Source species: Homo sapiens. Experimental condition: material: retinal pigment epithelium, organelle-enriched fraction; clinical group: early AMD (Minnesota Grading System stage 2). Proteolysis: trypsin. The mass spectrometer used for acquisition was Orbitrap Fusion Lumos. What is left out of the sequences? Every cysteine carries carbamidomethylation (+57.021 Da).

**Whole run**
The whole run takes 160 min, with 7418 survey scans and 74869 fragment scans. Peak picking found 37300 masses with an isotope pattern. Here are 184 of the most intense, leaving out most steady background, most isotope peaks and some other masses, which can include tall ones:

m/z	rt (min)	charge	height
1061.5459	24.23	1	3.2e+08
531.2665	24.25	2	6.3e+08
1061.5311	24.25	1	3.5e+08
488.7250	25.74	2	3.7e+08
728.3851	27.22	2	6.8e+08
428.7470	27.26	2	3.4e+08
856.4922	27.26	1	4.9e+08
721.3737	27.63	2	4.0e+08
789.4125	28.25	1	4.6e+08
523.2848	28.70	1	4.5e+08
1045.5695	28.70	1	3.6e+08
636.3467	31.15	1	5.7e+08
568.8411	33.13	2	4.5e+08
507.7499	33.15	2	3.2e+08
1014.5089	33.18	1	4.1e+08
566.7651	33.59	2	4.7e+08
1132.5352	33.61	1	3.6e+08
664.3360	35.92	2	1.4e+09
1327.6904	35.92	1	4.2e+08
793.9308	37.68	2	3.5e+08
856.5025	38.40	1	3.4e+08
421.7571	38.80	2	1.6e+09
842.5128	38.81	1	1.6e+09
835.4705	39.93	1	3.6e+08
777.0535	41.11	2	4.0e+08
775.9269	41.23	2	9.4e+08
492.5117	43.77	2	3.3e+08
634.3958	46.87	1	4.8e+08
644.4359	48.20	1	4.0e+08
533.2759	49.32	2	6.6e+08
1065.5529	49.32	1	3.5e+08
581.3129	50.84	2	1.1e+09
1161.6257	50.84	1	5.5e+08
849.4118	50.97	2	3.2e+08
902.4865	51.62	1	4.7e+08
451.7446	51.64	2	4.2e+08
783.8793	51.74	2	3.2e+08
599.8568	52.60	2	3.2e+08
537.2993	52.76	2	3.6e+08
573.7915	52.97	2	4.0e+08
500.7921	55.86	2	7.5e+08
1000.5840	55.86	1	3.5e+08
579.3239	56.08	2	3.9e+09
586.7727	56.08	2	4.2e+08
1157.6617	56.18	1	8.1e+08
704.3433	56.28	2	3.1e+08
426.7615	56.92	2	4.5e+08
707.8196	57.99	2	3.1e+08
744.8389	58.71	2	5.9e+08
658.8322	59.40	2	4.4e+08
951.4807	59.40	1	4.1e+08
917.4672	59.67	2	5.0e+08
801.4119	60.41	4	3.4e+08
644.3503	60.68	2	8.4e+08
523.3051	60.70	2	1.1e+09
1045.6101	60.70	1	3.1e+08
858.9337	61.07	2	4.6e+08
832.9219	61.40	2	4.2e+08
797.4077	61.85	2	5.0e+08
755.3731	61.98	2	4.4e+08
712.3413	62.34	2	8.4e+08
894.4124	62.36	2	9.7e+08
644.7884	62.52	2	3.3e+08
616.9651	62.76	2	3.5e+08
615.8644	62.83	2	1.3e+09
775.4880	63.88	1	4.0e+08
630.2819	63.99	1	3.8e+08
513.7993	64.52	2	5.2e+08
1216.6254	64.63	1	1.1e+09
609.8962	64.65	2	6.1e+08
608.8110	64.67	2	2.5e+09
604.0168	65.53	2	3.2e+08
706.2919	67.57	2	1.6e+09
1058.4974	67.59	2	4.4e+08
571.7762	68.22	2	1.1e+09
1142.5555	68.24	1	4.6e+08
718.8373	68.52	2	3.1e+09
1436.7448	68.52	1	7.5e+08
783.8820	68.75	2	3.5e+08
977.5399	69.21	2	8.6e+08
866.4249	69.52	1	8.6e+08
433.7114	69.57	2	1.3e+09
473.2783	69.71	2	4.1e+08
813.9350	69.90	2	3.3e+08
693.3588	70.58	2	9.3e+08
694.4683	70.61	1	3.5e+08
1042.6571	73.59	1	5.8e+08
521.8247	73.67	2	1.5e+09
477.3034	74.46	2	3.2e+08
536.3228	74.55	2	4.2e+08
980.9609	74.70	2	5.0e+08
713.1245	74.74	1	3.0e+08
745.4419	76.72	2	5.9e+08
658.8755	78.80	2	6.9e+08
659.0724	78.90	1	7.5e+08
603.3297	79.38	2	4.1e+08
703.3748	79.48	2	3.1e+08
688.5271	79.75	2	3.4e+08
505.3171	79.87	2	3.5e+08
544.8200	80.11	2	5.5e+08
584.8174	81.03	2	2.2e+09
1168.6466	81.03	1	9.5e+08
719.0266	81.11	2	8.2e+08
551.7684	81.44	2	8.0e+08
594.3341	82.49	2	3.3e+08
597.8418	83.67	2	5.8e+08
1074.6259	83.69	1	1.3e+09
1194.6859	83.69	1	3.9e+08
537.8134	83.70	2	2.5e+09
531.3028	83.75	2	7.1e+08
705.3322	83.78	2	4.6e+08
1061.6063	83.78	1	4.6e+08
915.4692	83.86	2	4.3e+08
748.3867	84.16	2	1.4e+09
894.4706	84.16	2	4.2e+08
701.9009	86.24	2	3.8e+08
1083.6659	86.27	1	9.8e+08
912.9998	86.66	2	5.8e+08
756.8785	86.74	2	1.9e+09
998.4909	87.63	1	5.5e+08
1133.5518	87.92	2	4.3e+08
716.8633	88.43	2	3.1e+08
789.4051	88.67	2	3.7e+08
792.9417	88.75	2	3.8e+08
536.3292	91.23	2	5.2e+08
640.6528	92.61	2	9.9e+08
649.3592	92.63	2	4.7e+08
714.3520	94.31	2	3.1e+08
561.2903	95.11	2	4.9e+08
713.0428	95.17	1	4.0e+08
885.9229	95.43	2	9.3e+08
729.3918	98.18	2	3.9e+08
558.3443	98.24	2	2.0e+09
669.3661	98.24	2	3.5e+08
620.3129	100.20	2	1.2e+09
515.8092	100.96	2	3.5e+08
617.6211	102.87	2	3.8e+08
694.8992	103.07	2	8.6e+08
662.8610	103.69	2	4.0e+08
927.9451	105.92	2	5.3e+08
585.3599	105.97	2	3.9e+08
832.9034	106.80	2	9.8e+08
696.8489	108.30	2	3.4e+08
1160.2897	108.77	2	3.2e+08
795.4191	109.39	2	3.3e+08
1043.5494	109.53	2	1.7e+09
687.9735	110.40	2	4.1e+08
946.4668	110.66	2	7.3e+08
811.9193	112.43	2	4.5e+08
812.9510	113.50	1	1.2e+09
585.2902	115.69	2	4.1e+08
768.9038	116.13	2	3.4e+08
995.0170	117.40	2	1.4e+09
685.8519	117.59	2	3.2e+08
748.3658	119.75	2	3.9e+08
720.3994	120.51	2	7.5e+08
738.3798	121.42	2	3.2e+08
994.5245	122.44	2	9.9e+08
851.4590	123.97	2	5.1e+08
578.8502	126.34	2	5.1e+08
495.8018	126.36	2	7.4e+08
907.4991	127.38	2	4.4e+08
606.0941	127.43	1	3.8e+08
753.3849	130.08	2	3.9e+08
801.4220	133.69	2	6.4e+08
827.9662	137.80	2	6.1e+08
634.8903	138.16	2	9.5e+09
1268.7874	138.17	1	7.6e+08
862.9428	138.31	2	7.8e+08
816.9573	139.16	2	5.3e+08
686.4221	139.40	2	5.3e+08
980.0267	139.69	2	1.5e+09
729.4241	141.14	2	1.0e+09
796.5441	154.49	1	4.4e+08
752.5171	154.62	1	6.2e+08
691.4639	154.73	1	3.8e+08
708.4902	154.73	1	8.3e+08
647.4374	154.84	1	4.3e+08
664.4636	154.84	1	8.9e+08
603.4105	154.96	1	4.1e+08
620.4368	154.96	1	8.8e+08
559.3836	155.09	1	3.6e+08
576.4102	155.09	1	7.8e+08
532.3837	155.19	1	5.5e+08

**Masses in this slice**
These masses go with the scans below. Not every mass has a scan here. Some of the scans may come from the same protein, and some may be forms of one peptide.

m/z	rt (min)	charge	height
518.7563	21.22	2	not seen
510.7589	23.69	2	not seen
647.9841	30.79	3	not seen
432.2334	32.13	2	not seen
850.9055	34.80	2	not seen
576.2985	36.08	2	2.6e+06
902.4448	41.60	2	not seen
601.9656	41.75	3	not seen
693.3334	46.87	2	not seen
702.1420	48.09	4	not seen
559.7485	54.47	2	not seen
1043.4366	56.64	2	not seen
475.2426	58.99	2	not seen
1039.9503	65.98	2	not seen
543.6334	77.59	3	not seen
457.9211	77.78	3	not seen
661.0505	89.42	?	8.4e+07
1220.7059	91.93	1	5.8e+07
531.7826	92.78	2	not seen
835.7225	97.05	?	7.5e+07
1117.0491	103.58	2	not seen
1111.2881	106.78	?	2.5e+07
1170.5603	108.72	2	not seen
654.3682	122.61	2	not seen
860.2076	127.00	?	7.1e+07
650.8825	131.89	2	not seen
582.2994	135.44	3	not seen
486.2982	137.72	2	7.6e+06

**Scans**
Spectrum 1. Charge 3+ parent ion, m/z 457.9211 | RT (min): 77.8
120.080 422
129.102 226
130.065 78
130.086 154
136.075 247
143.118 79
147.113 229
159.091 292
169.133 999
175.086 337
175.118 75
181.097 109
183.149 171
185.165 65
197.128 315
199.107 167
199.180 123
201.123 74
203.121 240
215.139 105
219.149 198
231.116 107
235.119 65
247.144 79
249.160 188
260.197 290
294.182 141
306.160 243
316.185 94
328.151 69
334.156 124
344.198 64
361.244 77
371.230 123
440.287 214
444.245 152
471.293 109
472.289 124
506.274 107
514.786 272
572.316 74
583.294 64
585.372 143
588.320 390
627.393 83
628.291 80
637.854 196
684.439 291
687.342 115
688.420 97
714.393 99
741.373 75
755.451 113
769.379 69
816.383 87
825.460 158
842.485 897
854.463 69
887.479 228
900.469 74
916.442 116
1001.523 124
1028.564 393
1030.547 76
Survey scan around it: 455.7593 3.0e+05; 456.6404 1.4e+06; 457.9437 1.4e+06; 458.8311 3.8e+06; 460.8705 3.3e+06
Fragment assignments: {"immonium F": 120.08, "y(1)-H2O": 129.10, "y(1)-NH3": 130.09, "y(1)": 147.11, "immonium W": 159.09, "a(2)": 169.13, "b(2)": 197.13, "VF-CO internal": 219.15, "VF internal": 247.14, "y(2)": 260.20, "FW-CO internal": 306.16, "FW internal": 334.16, "b(3)": 344.20, "y(4)": 471.29, "y(8)-NH3++": 506.27, "y(8)++": 514.79, "y(9)++": 588.32, "y(5)": 627.39, "y(10)++": 637.85, "y(6)": 755.45, "y(7)-NH3": 825.46, "y(7)": 842.49, "y(8)": 1028.56}
Candidate sequences:
* PVFWSQRPNLK: 99%
From: Phosphatidylinositol-3-phosphatase SAC1 (SACM1L, Q9NTJ5)

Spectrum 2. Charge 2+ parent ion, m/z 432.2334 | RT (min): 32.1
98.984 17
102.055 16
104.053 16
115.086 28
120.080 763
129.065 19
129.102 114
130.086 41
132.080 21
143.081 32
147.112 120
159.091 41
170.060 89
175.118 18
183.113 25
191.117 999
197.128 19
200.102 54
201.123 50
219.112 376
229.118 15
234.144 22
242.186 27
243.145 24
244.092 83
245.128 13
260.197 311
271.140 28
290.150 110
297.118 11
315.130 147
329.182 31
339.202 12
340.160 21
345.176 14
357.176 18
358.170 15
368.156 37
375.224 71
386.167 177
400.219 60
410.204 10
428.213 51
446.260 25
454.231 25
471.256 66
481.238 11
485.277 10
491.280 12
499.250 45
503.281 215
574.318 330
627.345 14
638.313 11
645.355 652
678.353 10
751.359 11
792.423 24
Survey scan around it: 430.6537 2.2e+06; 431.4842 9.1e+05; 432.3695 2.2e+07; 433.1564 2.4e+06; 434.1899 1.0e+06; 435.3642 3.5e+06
Fragment assignments: {"AA-CO internal": 115.09, "immonium F": 120.08, "AG internal": 129.07, "y(1)-H2O": 129.10, "y(1)-NH3": 130.09, "AA internal": 143.08, "y(1)": 147.11, "a(2)": 191.12, "AAG internal": 200.10, "DI-CO internal": 201.12, "b(2)": 219.11, "DI internal": 229.12, "y(2)-H2O": 242.19, "GAD internal": 244.09, "y(2)": 260.20, "AAGA internal": 271.14, "b(3)": 290.15, "AGAD internal": 315.13, "GADI internal": 357.18, "y(3)": 375.22, "y(4)": 446.26, "y(5)": 503.28, "y(6)": 574.32, "y(7)-H2O": 627.35, "y(7)": 645.36, "y(8)": 792.42}
Candidate sequences:
* AFAAGADIK: 99%
From: Enoyl-CoA hydratase, mitochondrial (ECHS1, P30084)

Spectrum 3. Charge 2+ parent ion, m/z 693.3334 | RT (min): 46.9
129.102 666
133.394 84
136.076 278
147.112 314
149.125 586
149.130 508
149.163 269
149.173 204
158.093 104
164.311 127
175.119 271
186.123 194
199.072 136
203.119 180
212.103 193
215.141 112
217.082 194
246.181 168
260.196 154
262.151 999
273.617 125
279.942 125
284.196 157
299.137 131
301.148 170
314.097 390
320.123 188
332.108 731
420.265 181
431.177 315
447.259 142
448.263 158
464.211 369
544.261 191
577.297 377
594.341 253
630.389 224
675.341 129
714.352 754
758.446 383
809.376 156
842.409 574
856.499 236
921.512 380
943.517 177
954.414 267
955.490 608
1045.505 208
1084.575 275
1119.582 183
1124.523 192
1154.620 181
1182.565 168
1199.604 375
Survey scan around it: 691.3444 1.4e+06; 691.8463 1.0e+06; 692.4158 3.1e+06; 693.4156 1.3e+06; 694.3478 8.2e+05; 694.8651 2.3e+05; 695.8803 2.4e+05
Fragment assignments: {"y(1)-NH3": 158.09, "y(1)": 175.12, "b(2)-H2O": 199.07, "b(2)": 217.08, "y(2)": 262.15, "b(3)-H2O": 314.10, "b(3)": 332.11, "b(4)": 431.18, "y(4)": 464.21, "b(5)": 544.26, "y(5)": 577.30, "y(6)": 714.35, "b(7)": 809.38, "y(7)": 842.41, "y(8)": 955.49, "b(10)": 1124.52}
Candidate sequences:
* DTDVLQHLSDSR: 99%
From: Carnitine O-palmitoyltransferase 1, muscle isoform (CPT1B, Q92523)

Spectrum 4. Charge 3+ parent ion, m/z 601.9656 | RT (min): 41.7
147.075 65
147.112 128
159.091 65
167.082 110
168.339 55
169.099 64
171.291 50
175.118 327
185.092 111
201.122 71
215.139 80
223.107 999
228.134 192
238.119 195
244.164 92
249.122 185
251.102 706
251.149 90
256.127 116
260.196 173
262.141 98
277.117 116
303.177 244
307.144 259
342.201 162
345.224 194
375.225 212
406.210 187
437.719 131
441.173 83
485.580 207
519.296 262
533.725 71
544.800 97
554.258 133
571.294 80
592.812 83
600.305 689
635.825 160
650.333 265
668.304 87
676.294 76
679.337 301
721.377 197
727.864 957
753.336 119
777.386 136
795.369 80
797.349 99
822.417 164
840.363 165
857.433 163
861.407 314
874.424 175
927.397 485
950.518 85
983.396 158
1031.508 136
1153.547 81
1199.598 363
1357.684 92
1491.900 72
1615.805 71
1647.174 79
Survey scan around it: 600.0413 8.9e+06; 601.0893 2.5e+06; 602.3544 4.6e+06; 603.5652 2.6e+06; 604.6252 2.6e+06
Fragment assignments: {"PS-H2O internal": 167.08, "y(1)": 175.12, "PS internal": 185.09, "a(2)": 223.11, "GLG internal": 228.13, "PSA-H2O internal": 238.12, "b(2)": 251.10, "PSA internal": 256.13, "y(3)": 303.18, "y(15)+++": 485.58, "y(12)++": 600.31, "y(13)++": 635.83, "y(6)": 676.29, "y(14)++": 679.34, "y(15)++": 727.86, "y(8)": 861.41, "y(10)": 1031.51, "y(12)": 1199.60}
Candidate sequences:
* SYVPSAPAGLGKEEDAGR: 99%
From: GRAM domain-containing protein 4 (GRAMD4, Q6IC98)

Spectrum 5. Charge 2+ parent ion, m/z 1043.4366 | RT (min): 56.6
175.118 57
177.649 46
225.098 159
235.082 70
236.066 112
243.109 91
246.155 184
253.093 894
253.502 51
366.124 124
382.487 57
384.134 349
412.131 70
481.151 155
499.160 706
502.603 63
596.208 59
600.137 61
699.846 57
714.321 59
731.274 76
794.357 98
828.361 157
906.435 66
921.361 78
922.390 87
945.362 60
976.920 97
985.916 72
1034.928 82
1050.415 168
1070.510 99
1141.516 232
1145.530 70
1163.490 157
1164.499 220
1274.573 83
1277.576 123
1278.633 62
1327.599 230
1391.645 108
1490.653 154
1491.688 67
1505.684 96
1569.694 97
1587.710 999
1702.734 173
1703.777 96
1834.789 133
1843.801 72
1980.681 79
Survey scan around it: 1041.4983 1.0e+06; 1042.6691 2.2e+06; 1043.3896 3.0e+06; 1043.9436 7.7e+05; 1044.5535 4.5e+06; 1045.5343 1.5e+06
Fragment assignments: {"a(2)": 225.10, "b(2)-H2O": 235.08, "y(2)": 243.11, "b(2)": 253.09, "b(3)-H2O": 366.12, "b(3)": 384.13, "b(4)-H2O": 481.15, "b(4)": 499.16, "b(5)": 596.21, "y(6)": 714.32, "y(13)++": 794.36, "y(7)": 828.36, "b(15)++": 922.39, "b(7)": 945.36, "y(16)-H2O++": 976.92, "y(16)++": 985.92, "precursor-NH3++": 1034.93, "y(10)": 1141.52, "y(11)": 1327.60, "y(12)": 1490.65, "y(13)-H2O": 1569.69, "y(13)": 1587.71, "y(14)": 1702.73, "b(15)": 1843.80}
Candidate sequences:
* DHMDPYWALENRDEAHS: 99%
From: Bestrophin-1 (BEST1, O76090)

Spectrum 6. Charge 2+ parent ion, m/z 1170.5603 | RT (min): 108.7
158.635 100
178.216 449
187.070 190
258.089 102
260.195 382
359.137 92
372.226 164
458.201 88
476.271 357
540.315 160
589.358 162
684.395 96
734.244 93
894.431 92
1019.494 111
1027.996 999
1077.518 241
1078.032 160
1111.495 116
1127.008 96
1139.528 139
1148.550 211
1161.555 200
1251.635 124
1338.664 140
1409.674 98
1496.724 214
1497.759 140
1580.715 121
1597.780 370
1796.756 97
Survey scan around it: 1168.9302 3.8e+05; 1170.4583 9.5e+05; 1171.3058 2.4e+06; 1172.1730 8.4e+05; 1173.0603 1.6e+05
Fragment assignments: {"b(2)": 187.07, "PC internal": 258.09, "y(2)": 260.20, "PCT internal": 359.14, "VPCT internal": 458.20, "y(4)": 476.27, "y(5)": 589.36, "y(19)-NH3++": 1019.49, "y(19)++": 1028.00, "y(20)++": 1077.52, "precursor-H2O++": 1161.56, "y(11)": 1251.64, "y(12)": 1338.66, "y(14)": 1496.72, "y(15)": 1597.78}
Candidate sequences:
* GEVPCTVTSASPLEEATLSELK and a sodium ion in place of a proton (+21.982 Da), position not fixed by the fragments: 40%
From: ATP synthase peripheral stalk subunit OSCP, mitochondrial (ATP5PO, P48047), if the peptide is right

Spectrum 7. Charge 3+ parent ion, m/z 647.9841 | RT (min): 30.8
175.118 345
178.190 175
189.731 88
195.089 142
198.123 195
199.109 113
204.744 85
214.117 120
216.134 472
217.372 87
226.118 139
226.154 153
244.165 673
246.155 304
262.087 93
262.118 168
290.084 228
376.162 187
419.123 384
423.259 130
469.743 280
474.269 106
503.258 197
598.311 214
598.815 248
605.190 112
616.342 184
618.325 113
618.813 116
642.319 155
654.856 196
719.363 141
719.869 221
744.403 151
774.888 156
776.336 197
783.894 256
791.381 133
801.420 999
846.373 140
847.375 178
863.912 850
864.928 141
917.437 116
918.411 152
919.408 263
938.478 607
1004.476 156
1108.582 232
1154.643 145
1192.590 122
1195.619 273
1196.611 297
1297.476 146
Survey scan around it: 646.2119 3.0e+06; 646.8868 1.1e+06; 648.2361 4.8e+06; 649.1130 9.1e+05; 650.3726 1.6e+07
Fragment assignments: {"y(1)": 175.12, "HG internal": 195.09, "b(2)-H2O": 198.12, "b(2)-NH3": 199.11, "b(2)": 216.13, "y(2)": 246.16, "b(3)": 376.16, "CEE internal": 419.12, "y(8)++": 469.74, "y(4)": 503.26, "y(11)++": 598.31, "y(11)++ M+1": 598.82, "y(5)": 616.34, "precursor-NH3+++": 642.32, "y(12)++": 654.86, "y(6)": 744.40, "y(14)-H2O++": 774.89, "y(14)++": 783.89, "y(7)": 801.42, "y(15)++": 863.91, "y(8)": 938.48, "b(9)": 1004.48, "y(10)": 1108.58, "y(11)": 1195.62}
Candidate sequences:
* SKCEELSGLHGQLQEAR: 99%
From: Ribosome-binding protein 1 (RRBP1, Q9P2E9)

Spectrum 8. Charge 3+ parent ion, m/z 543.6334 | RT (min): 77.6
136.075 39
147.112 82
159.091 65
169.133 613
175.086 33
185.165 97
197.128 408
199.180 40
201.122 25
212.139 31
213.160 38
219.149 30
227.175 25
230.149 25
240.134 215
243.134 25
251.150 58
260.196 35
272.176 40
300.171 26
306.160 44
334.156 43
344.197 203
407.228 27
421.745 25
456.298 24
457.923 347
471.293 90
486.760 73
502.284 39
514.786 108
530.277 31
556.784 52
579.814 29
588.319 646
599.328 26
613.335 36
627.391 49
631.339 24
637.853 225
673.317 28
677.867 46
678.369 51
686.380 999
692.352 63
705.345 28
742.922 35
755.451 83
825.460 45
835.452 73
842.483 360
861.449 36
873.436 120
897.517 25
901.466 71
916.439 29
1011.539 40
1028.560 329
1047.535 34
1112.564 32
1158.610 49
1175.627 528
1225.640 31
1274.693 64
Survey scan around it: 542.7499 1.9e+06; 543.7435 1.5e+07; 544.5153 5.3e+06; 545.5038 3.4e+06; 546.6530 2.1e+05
Against scan 1, the neutral mass is about 257.14 Da heavier. The peaks in common include scan 1's y(4), y(5), y(6), y(7), y(8), y(8)++, y(9)++ and y(10)++.
Fragment assignments: {"y(1)": 147.11, "immonium W": 159.09, "PV-CO internal": 169.13, "PV internal": 197.13, "SI internal": 201.12, "a(3)": 230.15, "b(3)-H2O": 240.13, "y(2)": 260.20, "FW-CO internal": 306.16, "FW internal": 334.16, "PVF internal": 344.20, "y(7)++": 421.75, "y(11)+++": 457.92, "y(4)": 471.29, "y(8)++": 514.79, "PVFW internal": 530.28, "y(9)++": 588.32, "y(5)": 627.39, "y(10)++": 637.85, "y(11)-NH3++": 677.87, "y(11)-NH3++ M+1": 678.37, "y(11)++": 686.38, "y(12)++": 742.92, "y(6)": 755.45, "y(7)-NH3": 825.46, "y(7)": 842.48, "y(8)-NH3": 1011.54, "y(8)": 1028.56, "b(10)": 1158.61, "y(9)": 1175.63, "y(10)": 1274.69}
Candidate sequences:
* GSIPVFWSQRPNLK: 99%
From: Phosphatidylinositol-3-phosphatase SAC1 (SACM1L, Q9NTJ5)

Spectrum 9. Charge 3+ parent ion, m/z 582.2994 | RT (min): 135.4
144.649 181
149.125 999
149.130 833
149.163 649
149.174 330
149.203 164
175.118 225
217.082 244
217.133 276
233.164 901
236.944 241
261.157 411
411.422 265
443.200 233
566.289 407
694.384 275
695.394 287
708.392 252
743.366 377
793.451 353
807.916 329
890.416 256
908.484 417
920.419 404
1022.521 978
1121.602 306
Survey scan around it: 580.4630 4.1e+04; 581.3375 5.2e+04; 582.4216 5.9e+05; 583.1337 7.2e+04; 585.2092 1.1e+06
Fragment assignments: {"y(1)": 175.12, "TD internal": 217.08, "a(2)": 233.16, "b(2)": 261.16, "y(4)": 566.29, "y(5)": 694.38, "y(6)": 793.45, "y(7)": 908.48, "y(8)": 1022.52}
Candidate sequences:
* LFTDFVNDVKDYLR: 99%
From: Cell cycle progression protein 1 (CCPG1, Q9ULG6)

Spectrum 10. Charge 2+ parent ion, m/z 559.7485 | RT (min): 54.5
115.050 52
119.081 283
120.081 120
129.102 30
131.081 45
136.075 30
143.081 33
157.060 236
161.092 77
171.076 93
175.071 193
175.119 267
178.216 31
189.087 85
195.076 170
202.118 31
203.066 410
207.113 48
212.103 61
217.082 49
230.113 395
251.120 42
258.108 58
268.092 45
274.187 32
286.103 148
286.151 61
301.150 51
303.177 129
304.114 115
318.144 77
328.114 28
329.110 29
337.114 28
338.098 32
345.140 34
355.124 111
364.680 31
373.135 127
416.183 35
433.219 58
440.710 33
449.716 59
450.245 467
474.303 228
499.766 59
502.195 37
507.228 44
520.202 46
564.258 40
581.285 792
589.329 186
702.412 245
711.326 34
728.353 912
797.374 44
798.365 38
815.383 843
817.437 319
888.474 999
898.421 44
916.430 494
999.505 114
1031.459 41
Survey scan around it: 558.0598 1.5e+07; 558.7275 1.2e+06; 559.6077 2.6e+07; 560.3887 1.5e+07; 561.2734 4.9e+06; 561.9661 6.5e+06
Fragment assignments: {"immonium F": 120.08, "TS-CO internal": 161.09, "TS-H2O internal": 171.08, "a(2)": 175.07, "y(1)": 175.12, "TS internal": 189.09, "b(2)": 203.07, "DT internal": 217.08, "b(3)-H2O": 286.10, "y(2)-NH3": 286.15, "y(2)": 303.18, "b(3)": 304.11, "y(5)++": 364.68, "b(4)-H2O": 373.14, "y(3)-NH3": 433.22, "y(7)-H2O++": 449.72, "y(3)": 450.25, "y(8)-H2O++": 507.23, "b(5)-H2O": 520.20, "y(4)-NH3": 564.26, "y(4)": 581.29, "y(5)-NH3": 711.33, "y(5)": 728.35, "y(6)-H2O": 797.37, "y(6)-NH3": 798.37, "y(6)": 815.38, "y(7)-H2O": 898.42, "y(7)": 916.43, "y(8)": 1031.46}
Candidate sequences:
* SDTSFMFQR: 99%
From: Annexin A4 (ANXA4, P09525)

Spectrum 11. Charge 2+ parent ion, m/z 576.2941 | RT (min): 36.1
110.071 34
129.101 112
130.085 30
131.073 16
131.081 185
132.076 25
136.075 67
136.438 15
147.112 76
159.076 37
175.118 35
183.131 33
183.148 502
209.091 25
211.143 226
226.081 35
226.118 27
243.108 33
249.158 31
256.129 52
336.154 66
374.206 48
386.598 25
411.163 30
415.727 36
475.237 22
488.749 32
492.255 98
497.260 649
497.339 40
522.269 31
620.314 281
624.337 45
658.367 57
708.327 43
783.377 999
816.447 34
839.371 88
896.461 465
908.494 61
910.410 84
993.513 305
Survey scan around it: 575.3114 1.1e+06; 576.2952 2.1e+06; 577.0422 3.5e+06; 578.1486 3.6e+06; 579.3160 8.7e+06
Fragment assignments: {"a(2)": 131.08, "immonium Y": 136.08, "b(2)": 159.08, "PL-CO internal": 183.15, "PL internal": 211.14, "b(3)": 256.13, "y(3)": 336.15, "PLY internal": 374.21, "y(8)-NH3++": 488.75, "y(4)": 492.26, "y(8)++": 497.26, "y(5)": 620.31, "PLYQR internal": 658.37, "y(6)": 783.38, "y(7)": 896.46, "y(8)": 993.51}
Candidate sequences:
* SAPLYQRPGY: 99%
From: Bestrophin-1 (BEST1, O76090)

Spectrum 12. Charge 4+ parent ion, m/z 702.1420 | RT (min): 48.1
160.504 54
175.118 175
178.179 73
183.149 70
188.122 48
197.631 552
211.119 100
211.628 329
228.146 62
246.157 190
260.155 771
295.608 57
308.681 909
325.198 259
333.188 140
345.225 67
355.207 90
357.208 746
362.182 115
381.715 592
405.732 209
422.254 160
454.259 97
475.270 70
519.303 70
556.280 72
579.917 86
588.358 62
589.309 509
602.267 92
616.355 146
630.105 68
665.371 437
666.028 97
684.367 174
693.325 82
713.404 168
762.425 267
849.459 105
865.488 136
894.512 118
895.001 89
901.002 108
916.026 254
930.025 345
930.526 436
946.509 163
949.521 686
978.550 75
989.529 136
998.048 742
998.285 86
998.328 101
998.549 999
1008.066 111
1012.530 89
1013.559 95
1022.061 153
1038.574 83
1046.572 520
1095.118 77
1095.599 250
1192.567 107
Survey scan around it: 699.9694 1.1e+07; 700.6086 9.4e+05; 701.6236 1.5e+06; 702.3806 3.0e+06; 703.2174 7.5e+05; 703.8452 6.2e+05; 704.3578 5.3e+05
Fragment assignments: {"y(1)": 175.12, "b(2)-NH3": 211.12, "b(4)++": 211.63, "b(2)": 228.15, "b(5)++": 260.16, "b(6)++": 308.68, "b(3)": 325.20, "y(7)++": 333.19, "b(7)++": 357.21, "y(8)++": 381.72, "b(8)++": 405.73, "b(4)": 422.25, "b(9)++": 454.26, "b(5)": 519.30, "a(6)": 588.36, "b(6)": 616.36, "y(7)": 665.37, "b(7)": 713.40, "y(8)": 762.43, "y(9)": 849.46, "b(18)++": 894.51, "y(19)++": 901.00, "b(19)++": 930.03, "b(19)++ M+1": 930.53, "y(10)": 946.51, "y(20)++": 949.52, "b(20)++": 978.55, "y(21)-NH3++": 989.53, "y(21)++": 998.05, "y(21)++ M+1": 998.55, "b(21)-NH3++": 1013.56, "b(21)++": 1022.06, "y(22)++": 1046.57}
Candidate sequences:
* ARPPPPPPPPAPPRPPPAAPSPPAAPGPR selected as M+1: 90%
From: Taperin (TPRN, Q4KMQ1)

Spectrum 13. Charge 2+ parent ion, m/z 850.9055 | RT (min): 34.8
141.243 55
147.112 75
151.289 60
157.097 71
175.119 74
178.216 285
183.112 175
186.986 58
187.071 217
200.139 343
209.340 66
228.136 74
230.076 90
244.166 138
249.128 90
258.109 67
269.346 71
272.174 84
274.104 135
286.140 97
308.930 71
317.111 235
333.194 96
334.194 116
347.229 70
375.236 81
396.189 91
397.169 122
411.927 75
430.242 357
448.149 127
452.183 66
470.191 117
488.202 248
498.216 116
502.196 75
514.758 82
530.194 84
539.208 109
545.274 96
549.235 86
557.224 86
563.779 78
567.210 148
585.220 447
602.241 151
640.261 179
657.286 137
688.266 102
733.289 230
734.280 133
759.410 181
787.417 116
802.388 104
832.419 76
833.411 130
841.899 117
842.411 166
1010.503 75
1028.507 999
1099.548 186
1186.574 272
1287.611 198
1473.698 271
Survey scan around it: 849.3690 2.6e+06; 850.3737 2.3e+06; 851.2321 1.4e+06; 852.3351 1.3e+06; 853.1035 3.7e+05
Fragment assignments: {"VG internal": 157.10, "y(1)": 175.12, "GE internal": 187.07, "a(2)": 200.14, "b(2)": 228.14, "y(2)": 272.17, "GDT internal": 274.10, "VGE internal": 286.14, "b(4)-H2O": 396.19, "b(4)-NH3": 397.17, "y(4)": 430.24, "b(5)-NH3": 498.22, "y(10)++": 514.76, "y(5)": 545.27, "y(7)": 759.41, "precursor-H2O++": 841.90, "precursor-NH3++": 842.41, "y(10)-H2O": 1010.50, "y(10)": 1028.51, "y(11)": 1099.55, "y(12)": 1186.57, "y(13)": 1287.61, "y(15)": 1473.70}
Candidate sequences:
* QVGETSAPGDTLDGTPR: 99%
From: Rho guanine nucleotide exchange factor 12 (ARHGEF12, Q9NZN5)

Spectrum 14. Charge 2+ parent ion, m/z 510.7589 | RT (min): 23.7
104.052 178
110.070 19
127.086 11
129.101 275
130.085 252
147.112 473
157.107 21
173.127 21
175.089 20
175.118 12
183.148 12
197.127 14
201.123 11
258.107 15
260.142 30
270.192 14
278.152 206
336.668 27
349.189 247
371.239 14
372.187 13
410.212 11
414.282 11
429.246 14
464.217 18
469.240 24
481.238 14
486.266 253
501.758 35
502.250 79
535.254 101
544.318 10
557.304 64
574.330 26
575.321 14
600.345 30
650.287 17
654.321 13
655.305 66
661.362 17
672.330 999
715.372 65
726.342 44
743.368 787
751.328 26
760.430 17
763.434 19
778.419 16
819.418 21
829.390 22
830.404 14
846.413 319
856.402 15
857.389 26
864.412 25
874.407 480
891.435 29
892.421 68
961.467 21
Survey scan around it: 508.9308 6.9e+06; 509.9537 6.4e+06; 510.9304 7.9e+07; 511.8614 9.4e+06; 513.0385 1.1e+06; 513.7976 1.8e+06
Fragment assignments: {"immonium M": 104.05, "y(1)-H2O": 129.10, "y(1)-NH3": 130.09, "y(1)": 147.11, "ADA internal": 258.11, "y(2)-H2O": 260.14, "b(2)": 270.19, "y(2)": 278.15, "b(6)++": 336.67, "y(3)": 349.19, "b(3)": 371.24, "b(7)++": 372.19, "y(4)": 464.22, "b(4)-NH3": 469.24, "b(4)": 486.27, "precursor-H2O++": 501.76, "precursor-NH3++": 502.25, "y(5)": 535.25, "b(5)": 557.30, "b(6)-H2O": 654.32, "b(6)-NH3": 655.31, "b(6)": 672.33, "a(7)": 715.37, "b(7)-NH3": 726.34, "b(7)": 743.37, "y(7)": 751.33, "a(8)": 846.41, "b(8)-H2O": 856.40, "b(8)-NH3": 857.39, "y(8)": 864.41, "b(8)": 874.41}
Candidate sequences:
* RLTDADAMK: 99%
From: ATP synthase F(1) complex subunit alpha, mitochondrial (ATP5F1A, P25705)

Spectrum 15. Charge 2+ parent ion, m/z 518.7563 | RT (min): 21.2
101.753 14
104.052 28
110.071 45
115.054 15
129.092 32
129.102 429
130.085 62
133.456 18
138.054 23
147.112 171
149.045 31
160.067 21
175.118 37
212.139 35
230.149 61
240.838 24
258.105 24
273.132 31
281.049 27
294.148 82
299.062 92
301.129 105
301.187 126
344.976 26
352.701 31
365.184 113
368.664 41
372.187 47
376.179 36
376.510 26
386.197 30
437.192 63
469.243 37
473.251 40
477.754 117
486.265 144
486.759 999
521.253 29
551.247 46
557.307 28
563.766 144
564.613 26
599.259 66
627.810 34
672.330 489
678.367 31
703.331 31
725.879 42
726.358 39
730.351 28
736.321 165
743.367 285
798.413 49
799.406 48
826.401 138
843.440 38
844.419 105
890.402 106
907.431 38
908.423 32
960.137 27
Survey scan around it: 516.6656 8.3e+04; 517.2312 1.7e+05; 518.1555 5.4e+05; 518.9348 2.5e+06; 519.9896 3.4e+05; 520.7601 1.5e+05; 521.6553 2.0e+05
Compared with scan 14, this peptide measures about 15.99 Da heavier. Shared peaks include scan 14's b(4), b(5), b(6), b(7), b(7)++ and y(1). Shifted by that mass: scan 14's b(8) to 890.40, y(2) to 294.15, y(3) to 365.18, y(5) to 551.25.
Fragment assignments: {"immonium M": 104.05, "y(1)-H2O": 129.10, "y(1)-NH3": 130.09, "y(1)": 147.11, "y(2)-CH4SO": 230.15, "y(2)": 294.15, "y(3)-CH4SO": 301.19, "y(3)": 365.18, "b(7)++": 372.19, "b(8)-NH3++": 437.19, "b(4)-NH3": 469.24, "b(4)": 486.27, "precursor-CH4SO++": 486.76, "y(5)": 551.25, "b(5)": 557.31, "b(6)": 672.33, "b(7)": 743.37, "b(8)-CH4SO": 826.40, "b(8)": 890.40}
Candidate sequences:
* RLTDADAM(ox)K: 99%
From: ATP synthase F(1) complex subunit alpha, mitochondrial (ATP5F1A, P25705)

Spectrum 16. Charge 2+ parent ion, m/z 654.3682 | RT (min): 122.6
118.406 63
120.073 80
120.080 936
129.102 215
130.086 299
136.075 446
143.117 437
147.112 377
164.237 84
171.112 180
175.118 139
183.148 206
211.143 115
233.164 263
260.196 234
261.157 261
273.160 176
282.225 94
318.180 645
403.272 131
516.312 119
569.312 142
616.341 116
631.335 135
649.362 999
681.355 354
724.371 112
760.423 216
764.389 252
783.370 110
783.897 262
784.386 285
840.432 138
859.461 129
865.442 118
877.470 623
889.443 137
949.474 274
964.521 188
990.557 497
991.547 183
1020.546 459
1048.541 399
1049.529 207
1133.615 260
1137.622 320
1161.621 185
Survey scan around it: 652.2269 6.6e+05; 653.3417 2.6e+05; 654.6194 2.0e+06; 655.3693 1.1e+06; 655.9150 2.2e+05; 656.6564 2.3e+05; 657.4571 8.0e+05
Fragment assignments: {"immonium F": 120.08, "y(1)-H2O": 129.10, "y(1)-NH3": 130.09, "a(2)": 143.12, "y(1)": 147.11, "b(2)": 171.11, "LF-CO internal": 233.16, "y(2)": 260.20, "LF internal": 261.16, "b(3)": 318.18, "y(10)++": 569.31, "b(6)": 681.36, "y(7)": 764.39, "y(8)-H2O": 859.46, "y(8)": 877.47, "b(9)": 949.47, "y(9)": 990.56, "a(10)": 1020.55, "b(10)": 1048.54, "y(10)": 1137.62, "b(11)": 1161.62}
Candidate sequences:
* GLFIIDPNGVIK and a sodium ion in place of a proton (+21.982 Da), position not fixed by the fragments: 90%
From: Thioredoxin-dependent peroxide reductase, mitochondrial (PRDX3, P30048)

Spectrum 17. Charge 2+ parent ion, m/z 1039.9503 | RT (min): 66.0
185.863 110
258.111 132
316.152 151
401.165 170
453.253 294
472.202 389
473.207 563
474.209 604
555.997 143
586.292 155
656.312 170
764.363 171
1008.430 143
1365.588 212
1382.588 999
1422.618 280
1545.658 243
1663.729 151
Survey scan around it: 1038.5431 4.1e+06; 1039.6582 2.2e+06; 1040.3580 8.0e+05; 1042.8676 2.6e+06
Fragment assignments: {"b(3)": 316.15, "y(6)": 764.36, "y(8)": 1008.43, "y(11)": 1382.59, "y(12)": 1545.66}
Candidate sequences:
* TDVAFYPNYEDCQTVEK: 90%
From: Trafficking protein particle complex subunit 9 (TRAPPC9, Q96Q05)

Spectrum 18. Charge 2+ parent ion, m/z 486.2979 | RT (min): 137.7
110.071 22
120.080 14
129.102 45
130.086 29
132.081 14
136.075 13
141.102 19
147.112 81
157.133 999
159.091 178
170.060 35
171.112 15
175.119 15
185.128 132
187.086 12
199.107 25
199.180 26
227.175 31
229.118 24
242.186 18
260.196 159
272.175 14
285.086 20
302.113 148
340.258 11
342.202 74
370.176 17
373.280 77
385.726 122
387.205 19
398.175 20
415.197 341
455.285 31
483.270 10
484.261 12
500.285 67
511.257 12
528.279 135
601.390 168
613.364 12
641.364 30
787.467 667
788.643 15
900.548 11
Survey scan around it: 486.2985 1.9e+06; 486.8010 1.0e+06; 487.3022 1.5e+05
Fragment assignments: {"y(1)-H2O": 129.10, "y(1)-NH3": 130.09, "y(1)": 147.11, "a(2)": 157.13, "immonium W": 159.09, "b(2)": 185.13, "LI-CO internal": 199.18, "LI internal": 227.18, "DL internal": 229.12, "y(2)-H2O": 242.19, "y(2)": 260.20, "WD internal": 302.11, "LIL internal": 340.26, "DLI internal": 342.20, "y(3)": 373.28, "y(6)-NH3++": 385.73, "IWD internal": 415.20, "DLIL internal": 455.29, "IWDL internal": 528.28, "y(5)": 601.39, "y(6)": 787.47, "y(7)": 900.55}
Candidate sequences:
* AIWDLILK: 99%
From: ATP-binding cassette sub-family A member 2 (ABCA2, Q9BZC7)

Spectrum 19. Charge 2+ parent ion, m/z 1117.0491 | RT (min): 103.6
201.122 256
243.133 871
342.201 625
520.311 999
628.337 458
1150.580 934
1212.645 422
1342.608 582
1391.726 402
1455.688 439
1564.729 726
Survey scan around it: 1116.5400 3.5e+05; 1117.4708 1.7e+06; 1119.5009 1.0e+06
Fragment assignments: {"b(2)": 243.13, "b(3)": 342.20, "y(4)": 520.31, "y(9)": 1150.58, "y(13)": 1564.73}
Candidate sequences:
* IEVVDINDNAPEFEQPIYK: 90%
From: Protocadherin beta-16 (PCDHB16, Q9NRJ7)

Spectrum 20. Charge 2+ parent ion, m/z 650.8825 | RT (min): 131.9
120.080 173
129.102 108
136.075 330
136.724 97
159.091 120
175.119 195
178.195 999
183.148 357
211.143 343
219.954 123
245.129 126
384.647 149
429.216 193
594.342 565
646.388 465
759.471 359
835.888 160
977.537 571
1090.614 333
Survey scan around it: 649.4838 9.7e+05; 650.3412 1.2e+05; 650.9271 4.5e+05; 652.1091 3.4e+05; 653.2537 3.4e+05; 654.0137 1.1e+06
Fragment assignments: no ion series assigned
Candidate sequences: no peptide assigned

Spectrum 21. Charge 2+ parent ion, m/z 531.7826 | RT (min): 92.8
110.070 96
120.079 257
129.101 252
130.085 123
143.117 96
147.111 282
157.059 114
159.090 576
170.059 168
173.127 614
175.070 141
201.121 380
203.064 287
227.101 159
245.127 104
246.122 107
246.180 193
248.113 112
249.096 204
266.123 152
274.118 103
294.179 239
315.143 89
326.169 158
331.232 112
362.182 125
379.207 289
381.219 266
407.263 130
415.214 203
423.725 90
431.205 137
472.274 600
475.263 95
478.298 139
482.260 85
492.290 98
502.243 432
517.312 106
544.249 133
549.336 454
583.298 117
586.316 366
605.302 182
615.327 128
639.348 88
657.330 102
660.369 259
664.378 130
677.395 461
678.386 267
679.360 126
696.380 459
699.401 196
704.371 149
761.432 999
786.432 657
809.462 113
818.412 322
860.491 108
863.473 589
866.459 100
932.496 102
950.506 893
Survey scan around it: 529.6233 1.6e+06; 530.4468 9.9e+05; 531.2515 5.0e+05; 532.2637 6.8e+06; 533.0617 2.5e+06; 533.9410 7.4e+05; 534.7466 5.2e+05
Fragment assignments: {"immonium F": 120.08, "y(1)-H2O": 129.10, "y(1)-NH3": 130.09, "y(1)": 147.11, "immonium W": 159.09, "a(2)": 175.07, "b(2)": 203.06, "y(3)": 331.23, "y(6)++": 381.22, "PFW internal": 431.21, "PFWA internal": 502.24, "y(4)": 517.31, "PFWAI internal": 615.33, "y(5)": 664.38, "y(6)": 761.43, "y(7)": 860.49}
Candidate sequences:
* SDVPFWAIK: 99%
From: Cathepsin F (CTSF, Q9UBX1)
Likely interfering peptide: ISWQAAIFK (2+, m/z 532.30): b(2) 201.12, y(2) 294.18, y(3) 407.26, y(4) 478.30, y(5) 549.34, b(6) 657.33, y(6) 677.40, y(7) 863.47, y(8) 950.51

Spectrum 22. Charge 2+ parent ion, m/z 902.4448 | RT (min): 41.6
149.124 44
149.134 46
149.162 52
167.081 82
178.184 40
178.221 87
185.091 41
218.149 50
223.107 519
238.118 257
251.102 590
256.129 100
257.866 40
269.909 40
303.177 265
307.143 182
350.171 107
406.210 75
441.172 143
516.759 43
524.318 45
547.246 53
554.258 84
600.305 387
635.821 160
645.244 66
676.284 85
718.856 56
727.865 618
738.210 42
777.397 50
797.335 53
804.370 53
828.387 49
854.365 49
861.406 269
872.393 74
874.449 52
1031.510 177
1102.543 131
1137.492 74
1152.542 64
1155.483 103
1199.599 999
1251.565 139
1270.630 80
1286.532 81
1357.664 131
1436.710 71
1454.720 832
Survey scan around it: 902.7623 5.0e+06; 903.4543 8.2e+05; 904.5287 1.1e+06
The same neutral mass as scan 4, in a different charge state and at about the same time. Shared peaks include scan 4's y(3), y(6), y(8), y(10), y(12), y(12)++, y(13)++ and y(15)++.
Fragment assignments: {"PS-H2O internal": 167.08, "PS internal": 185.09, "a(2)": 223.11, "PSA-H2O internal": 238.12, "b(2)": 251.10, "PSA internal": 256.13, "y(3)": 303.18, "b(3)": 350.17, "PAGLGK internal": 524.32, "y(5)": 547.25, "y(12)++": 600.31, "y(13)++": 635.82, "y(6)": 676.28, "y(15)-H2O++": 718.86, "y(15)++": 727.87, "y(16)++": 777.40, "y(8)": 861.41, "y(10)": 1031.51, "y(11)": 1102.54, "y(12)": 1199.60, "y(13)": 1270.63, "y(14)": 1357.66, "y(15)-H2O": 1436.71, "y(15)": 1454.72}
Candidate sequences:
* SYVPSAPAGLGKEEDAGR: 99%
From: GRAM domain-containing protein 4 (GRAMD4, Q6IC98)
Likely interfering peptide: SSEHINEGETAMLVCK (2+, m/z 902.91): y(2) 307.14, y(3) 406.21, b(4) 441.17, b(5) 554.26, b(7) 797.34, b(8) 854.37, b(11) 1155.48, y(11) 1251.57, b(12) 1286.53

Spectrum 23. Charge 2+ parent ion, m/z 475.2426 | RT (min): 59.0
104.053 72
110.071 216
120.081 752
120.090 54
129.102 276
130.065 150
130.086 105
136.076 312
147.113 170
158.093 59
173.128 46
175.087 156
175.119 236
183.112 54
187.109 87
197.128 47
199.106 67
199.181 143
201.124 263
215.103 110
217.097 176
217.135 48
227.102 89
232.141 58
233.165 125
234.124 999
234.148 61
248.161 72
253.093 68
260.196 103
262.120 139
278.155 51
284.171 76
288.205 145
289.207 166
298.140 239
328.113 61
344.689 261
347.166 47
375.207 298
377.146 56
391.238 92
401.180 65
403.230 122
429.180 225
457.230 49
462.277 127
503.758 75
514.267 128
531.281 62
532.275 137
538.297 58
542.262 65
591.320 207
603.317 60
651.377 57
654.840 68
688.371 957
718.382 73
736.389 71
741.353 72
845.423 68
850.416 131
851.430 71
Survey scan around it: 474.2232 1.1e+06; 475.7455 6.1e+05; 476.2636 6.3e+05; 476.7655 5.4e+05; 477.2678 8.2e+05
Fragment assignments: {"immonium M": 104.05, "immonium F": 120.08, "y(1)-H2O": 129.10, "y(1)-NH3": 130.09, "y(1)": 147.11, "PE-CO internal": 199.11, "PE internal": 227.10, "a(2)": 234.12, "y(2)": 260.20, "b(2)": 262.12, "PEA internal": 298.14, "y(6)++": 344.69, "y(3)": 391.24, "PEAM internal": 429.18, "y(4)": 462.28, "PEAML internal": 542.26, "y(5)": 591.32, "y(6)": 688.37}
Candidate sequences:
* NFPEAMLK: 99%
From: ATP-binding cassette sub-family A member 2 (ABCA2, Q9BZC7)

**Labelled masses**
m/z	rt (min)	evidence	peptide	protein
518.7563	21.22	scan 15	RLTDADAM(ox)K	ATP5F1A
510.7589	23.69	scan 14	RLTDADAMK	ATP5F1A
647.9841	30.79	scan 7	SKCEELSGLHGQLQEAR	RRBP1
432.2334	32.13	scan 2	AFAAGADIK	ECHS1
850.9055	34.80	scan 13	QVGETSAPGDTLDGTPR	ARHGEF12
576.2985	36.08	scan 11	SAPLYQRPGY	BEST1
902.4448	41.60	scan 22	SYVPSAPAGLGKEEDAGR	GRAMD4
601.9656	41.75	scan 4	SYVPSAPAGLGKEEDAGR	GRAMD4
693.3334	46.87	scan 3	DTDVLQHLSDSR	CPT1B
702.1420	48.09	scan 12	ARPPPPPPPPAPPRPPPAAPSPPAAPGPR selected as M+1	TPRN
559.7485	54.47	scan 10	SDTSFMFQR	ANXA4
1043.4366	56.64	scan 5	DHMDPYWALENRDEAHS	BEST1
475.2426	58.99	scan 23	NFPEAMLK	ABCA2
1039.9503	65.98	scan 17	TDVAFYPNYEDCQTVEK	TRAPPC9
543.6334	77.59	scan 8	GSIPVFWSQRPNLK	SACM1L
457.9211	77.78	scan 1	PVFWSQRPNLK	SACM1L
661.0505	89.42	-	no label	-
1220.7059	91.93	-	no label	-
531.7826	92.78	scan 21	SDVPFWAIK	CTSF
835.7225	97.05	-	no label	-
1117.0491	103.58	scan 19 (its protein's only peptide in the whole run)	IEVVDINDNAPEFEQPIYK	PCDHB16 (rests on one peptide)
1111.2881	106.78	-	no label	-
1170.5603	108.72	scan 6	GEVPCTVTSASPLEEATLSELK + a sodium ion in place of a proton (+21.982 Da) (site open) (only a guess)	ATP5PO, if the peptide is right
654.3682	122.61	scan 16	GLFIIDPNGVIK and a sodium ion in place of a proton (+21.982 Da), position not fixed by the fragments	PRDX3
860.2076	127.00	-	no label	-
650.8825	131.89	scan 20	no label	-
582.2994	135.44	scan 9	LFTDFVNDVKDYLR	CCPG1
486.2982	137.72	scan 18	AIWDLILK	ABCA2

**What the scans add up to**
- Scans 1 and 8: 2 peptides of Phosphatidylinositol-3-phosphatase SAC1 (SACM1L, Q9NTJ5). These scans cover residues 258-271 of its 587 residues.
- Scans 5 and 11: 2 peptides of Bestrophin-1 (BEST1, O76090). These scans cover residues 455-464 and 569-585 of its 585 residues.
- Scans 18 and 23: 2 peptides of ATP-binding cassette sub-family A member 2 (ABCA2, Q9BZC7). These scans cover residues 1160-1167 and 2302-2309 of its 2435 residues.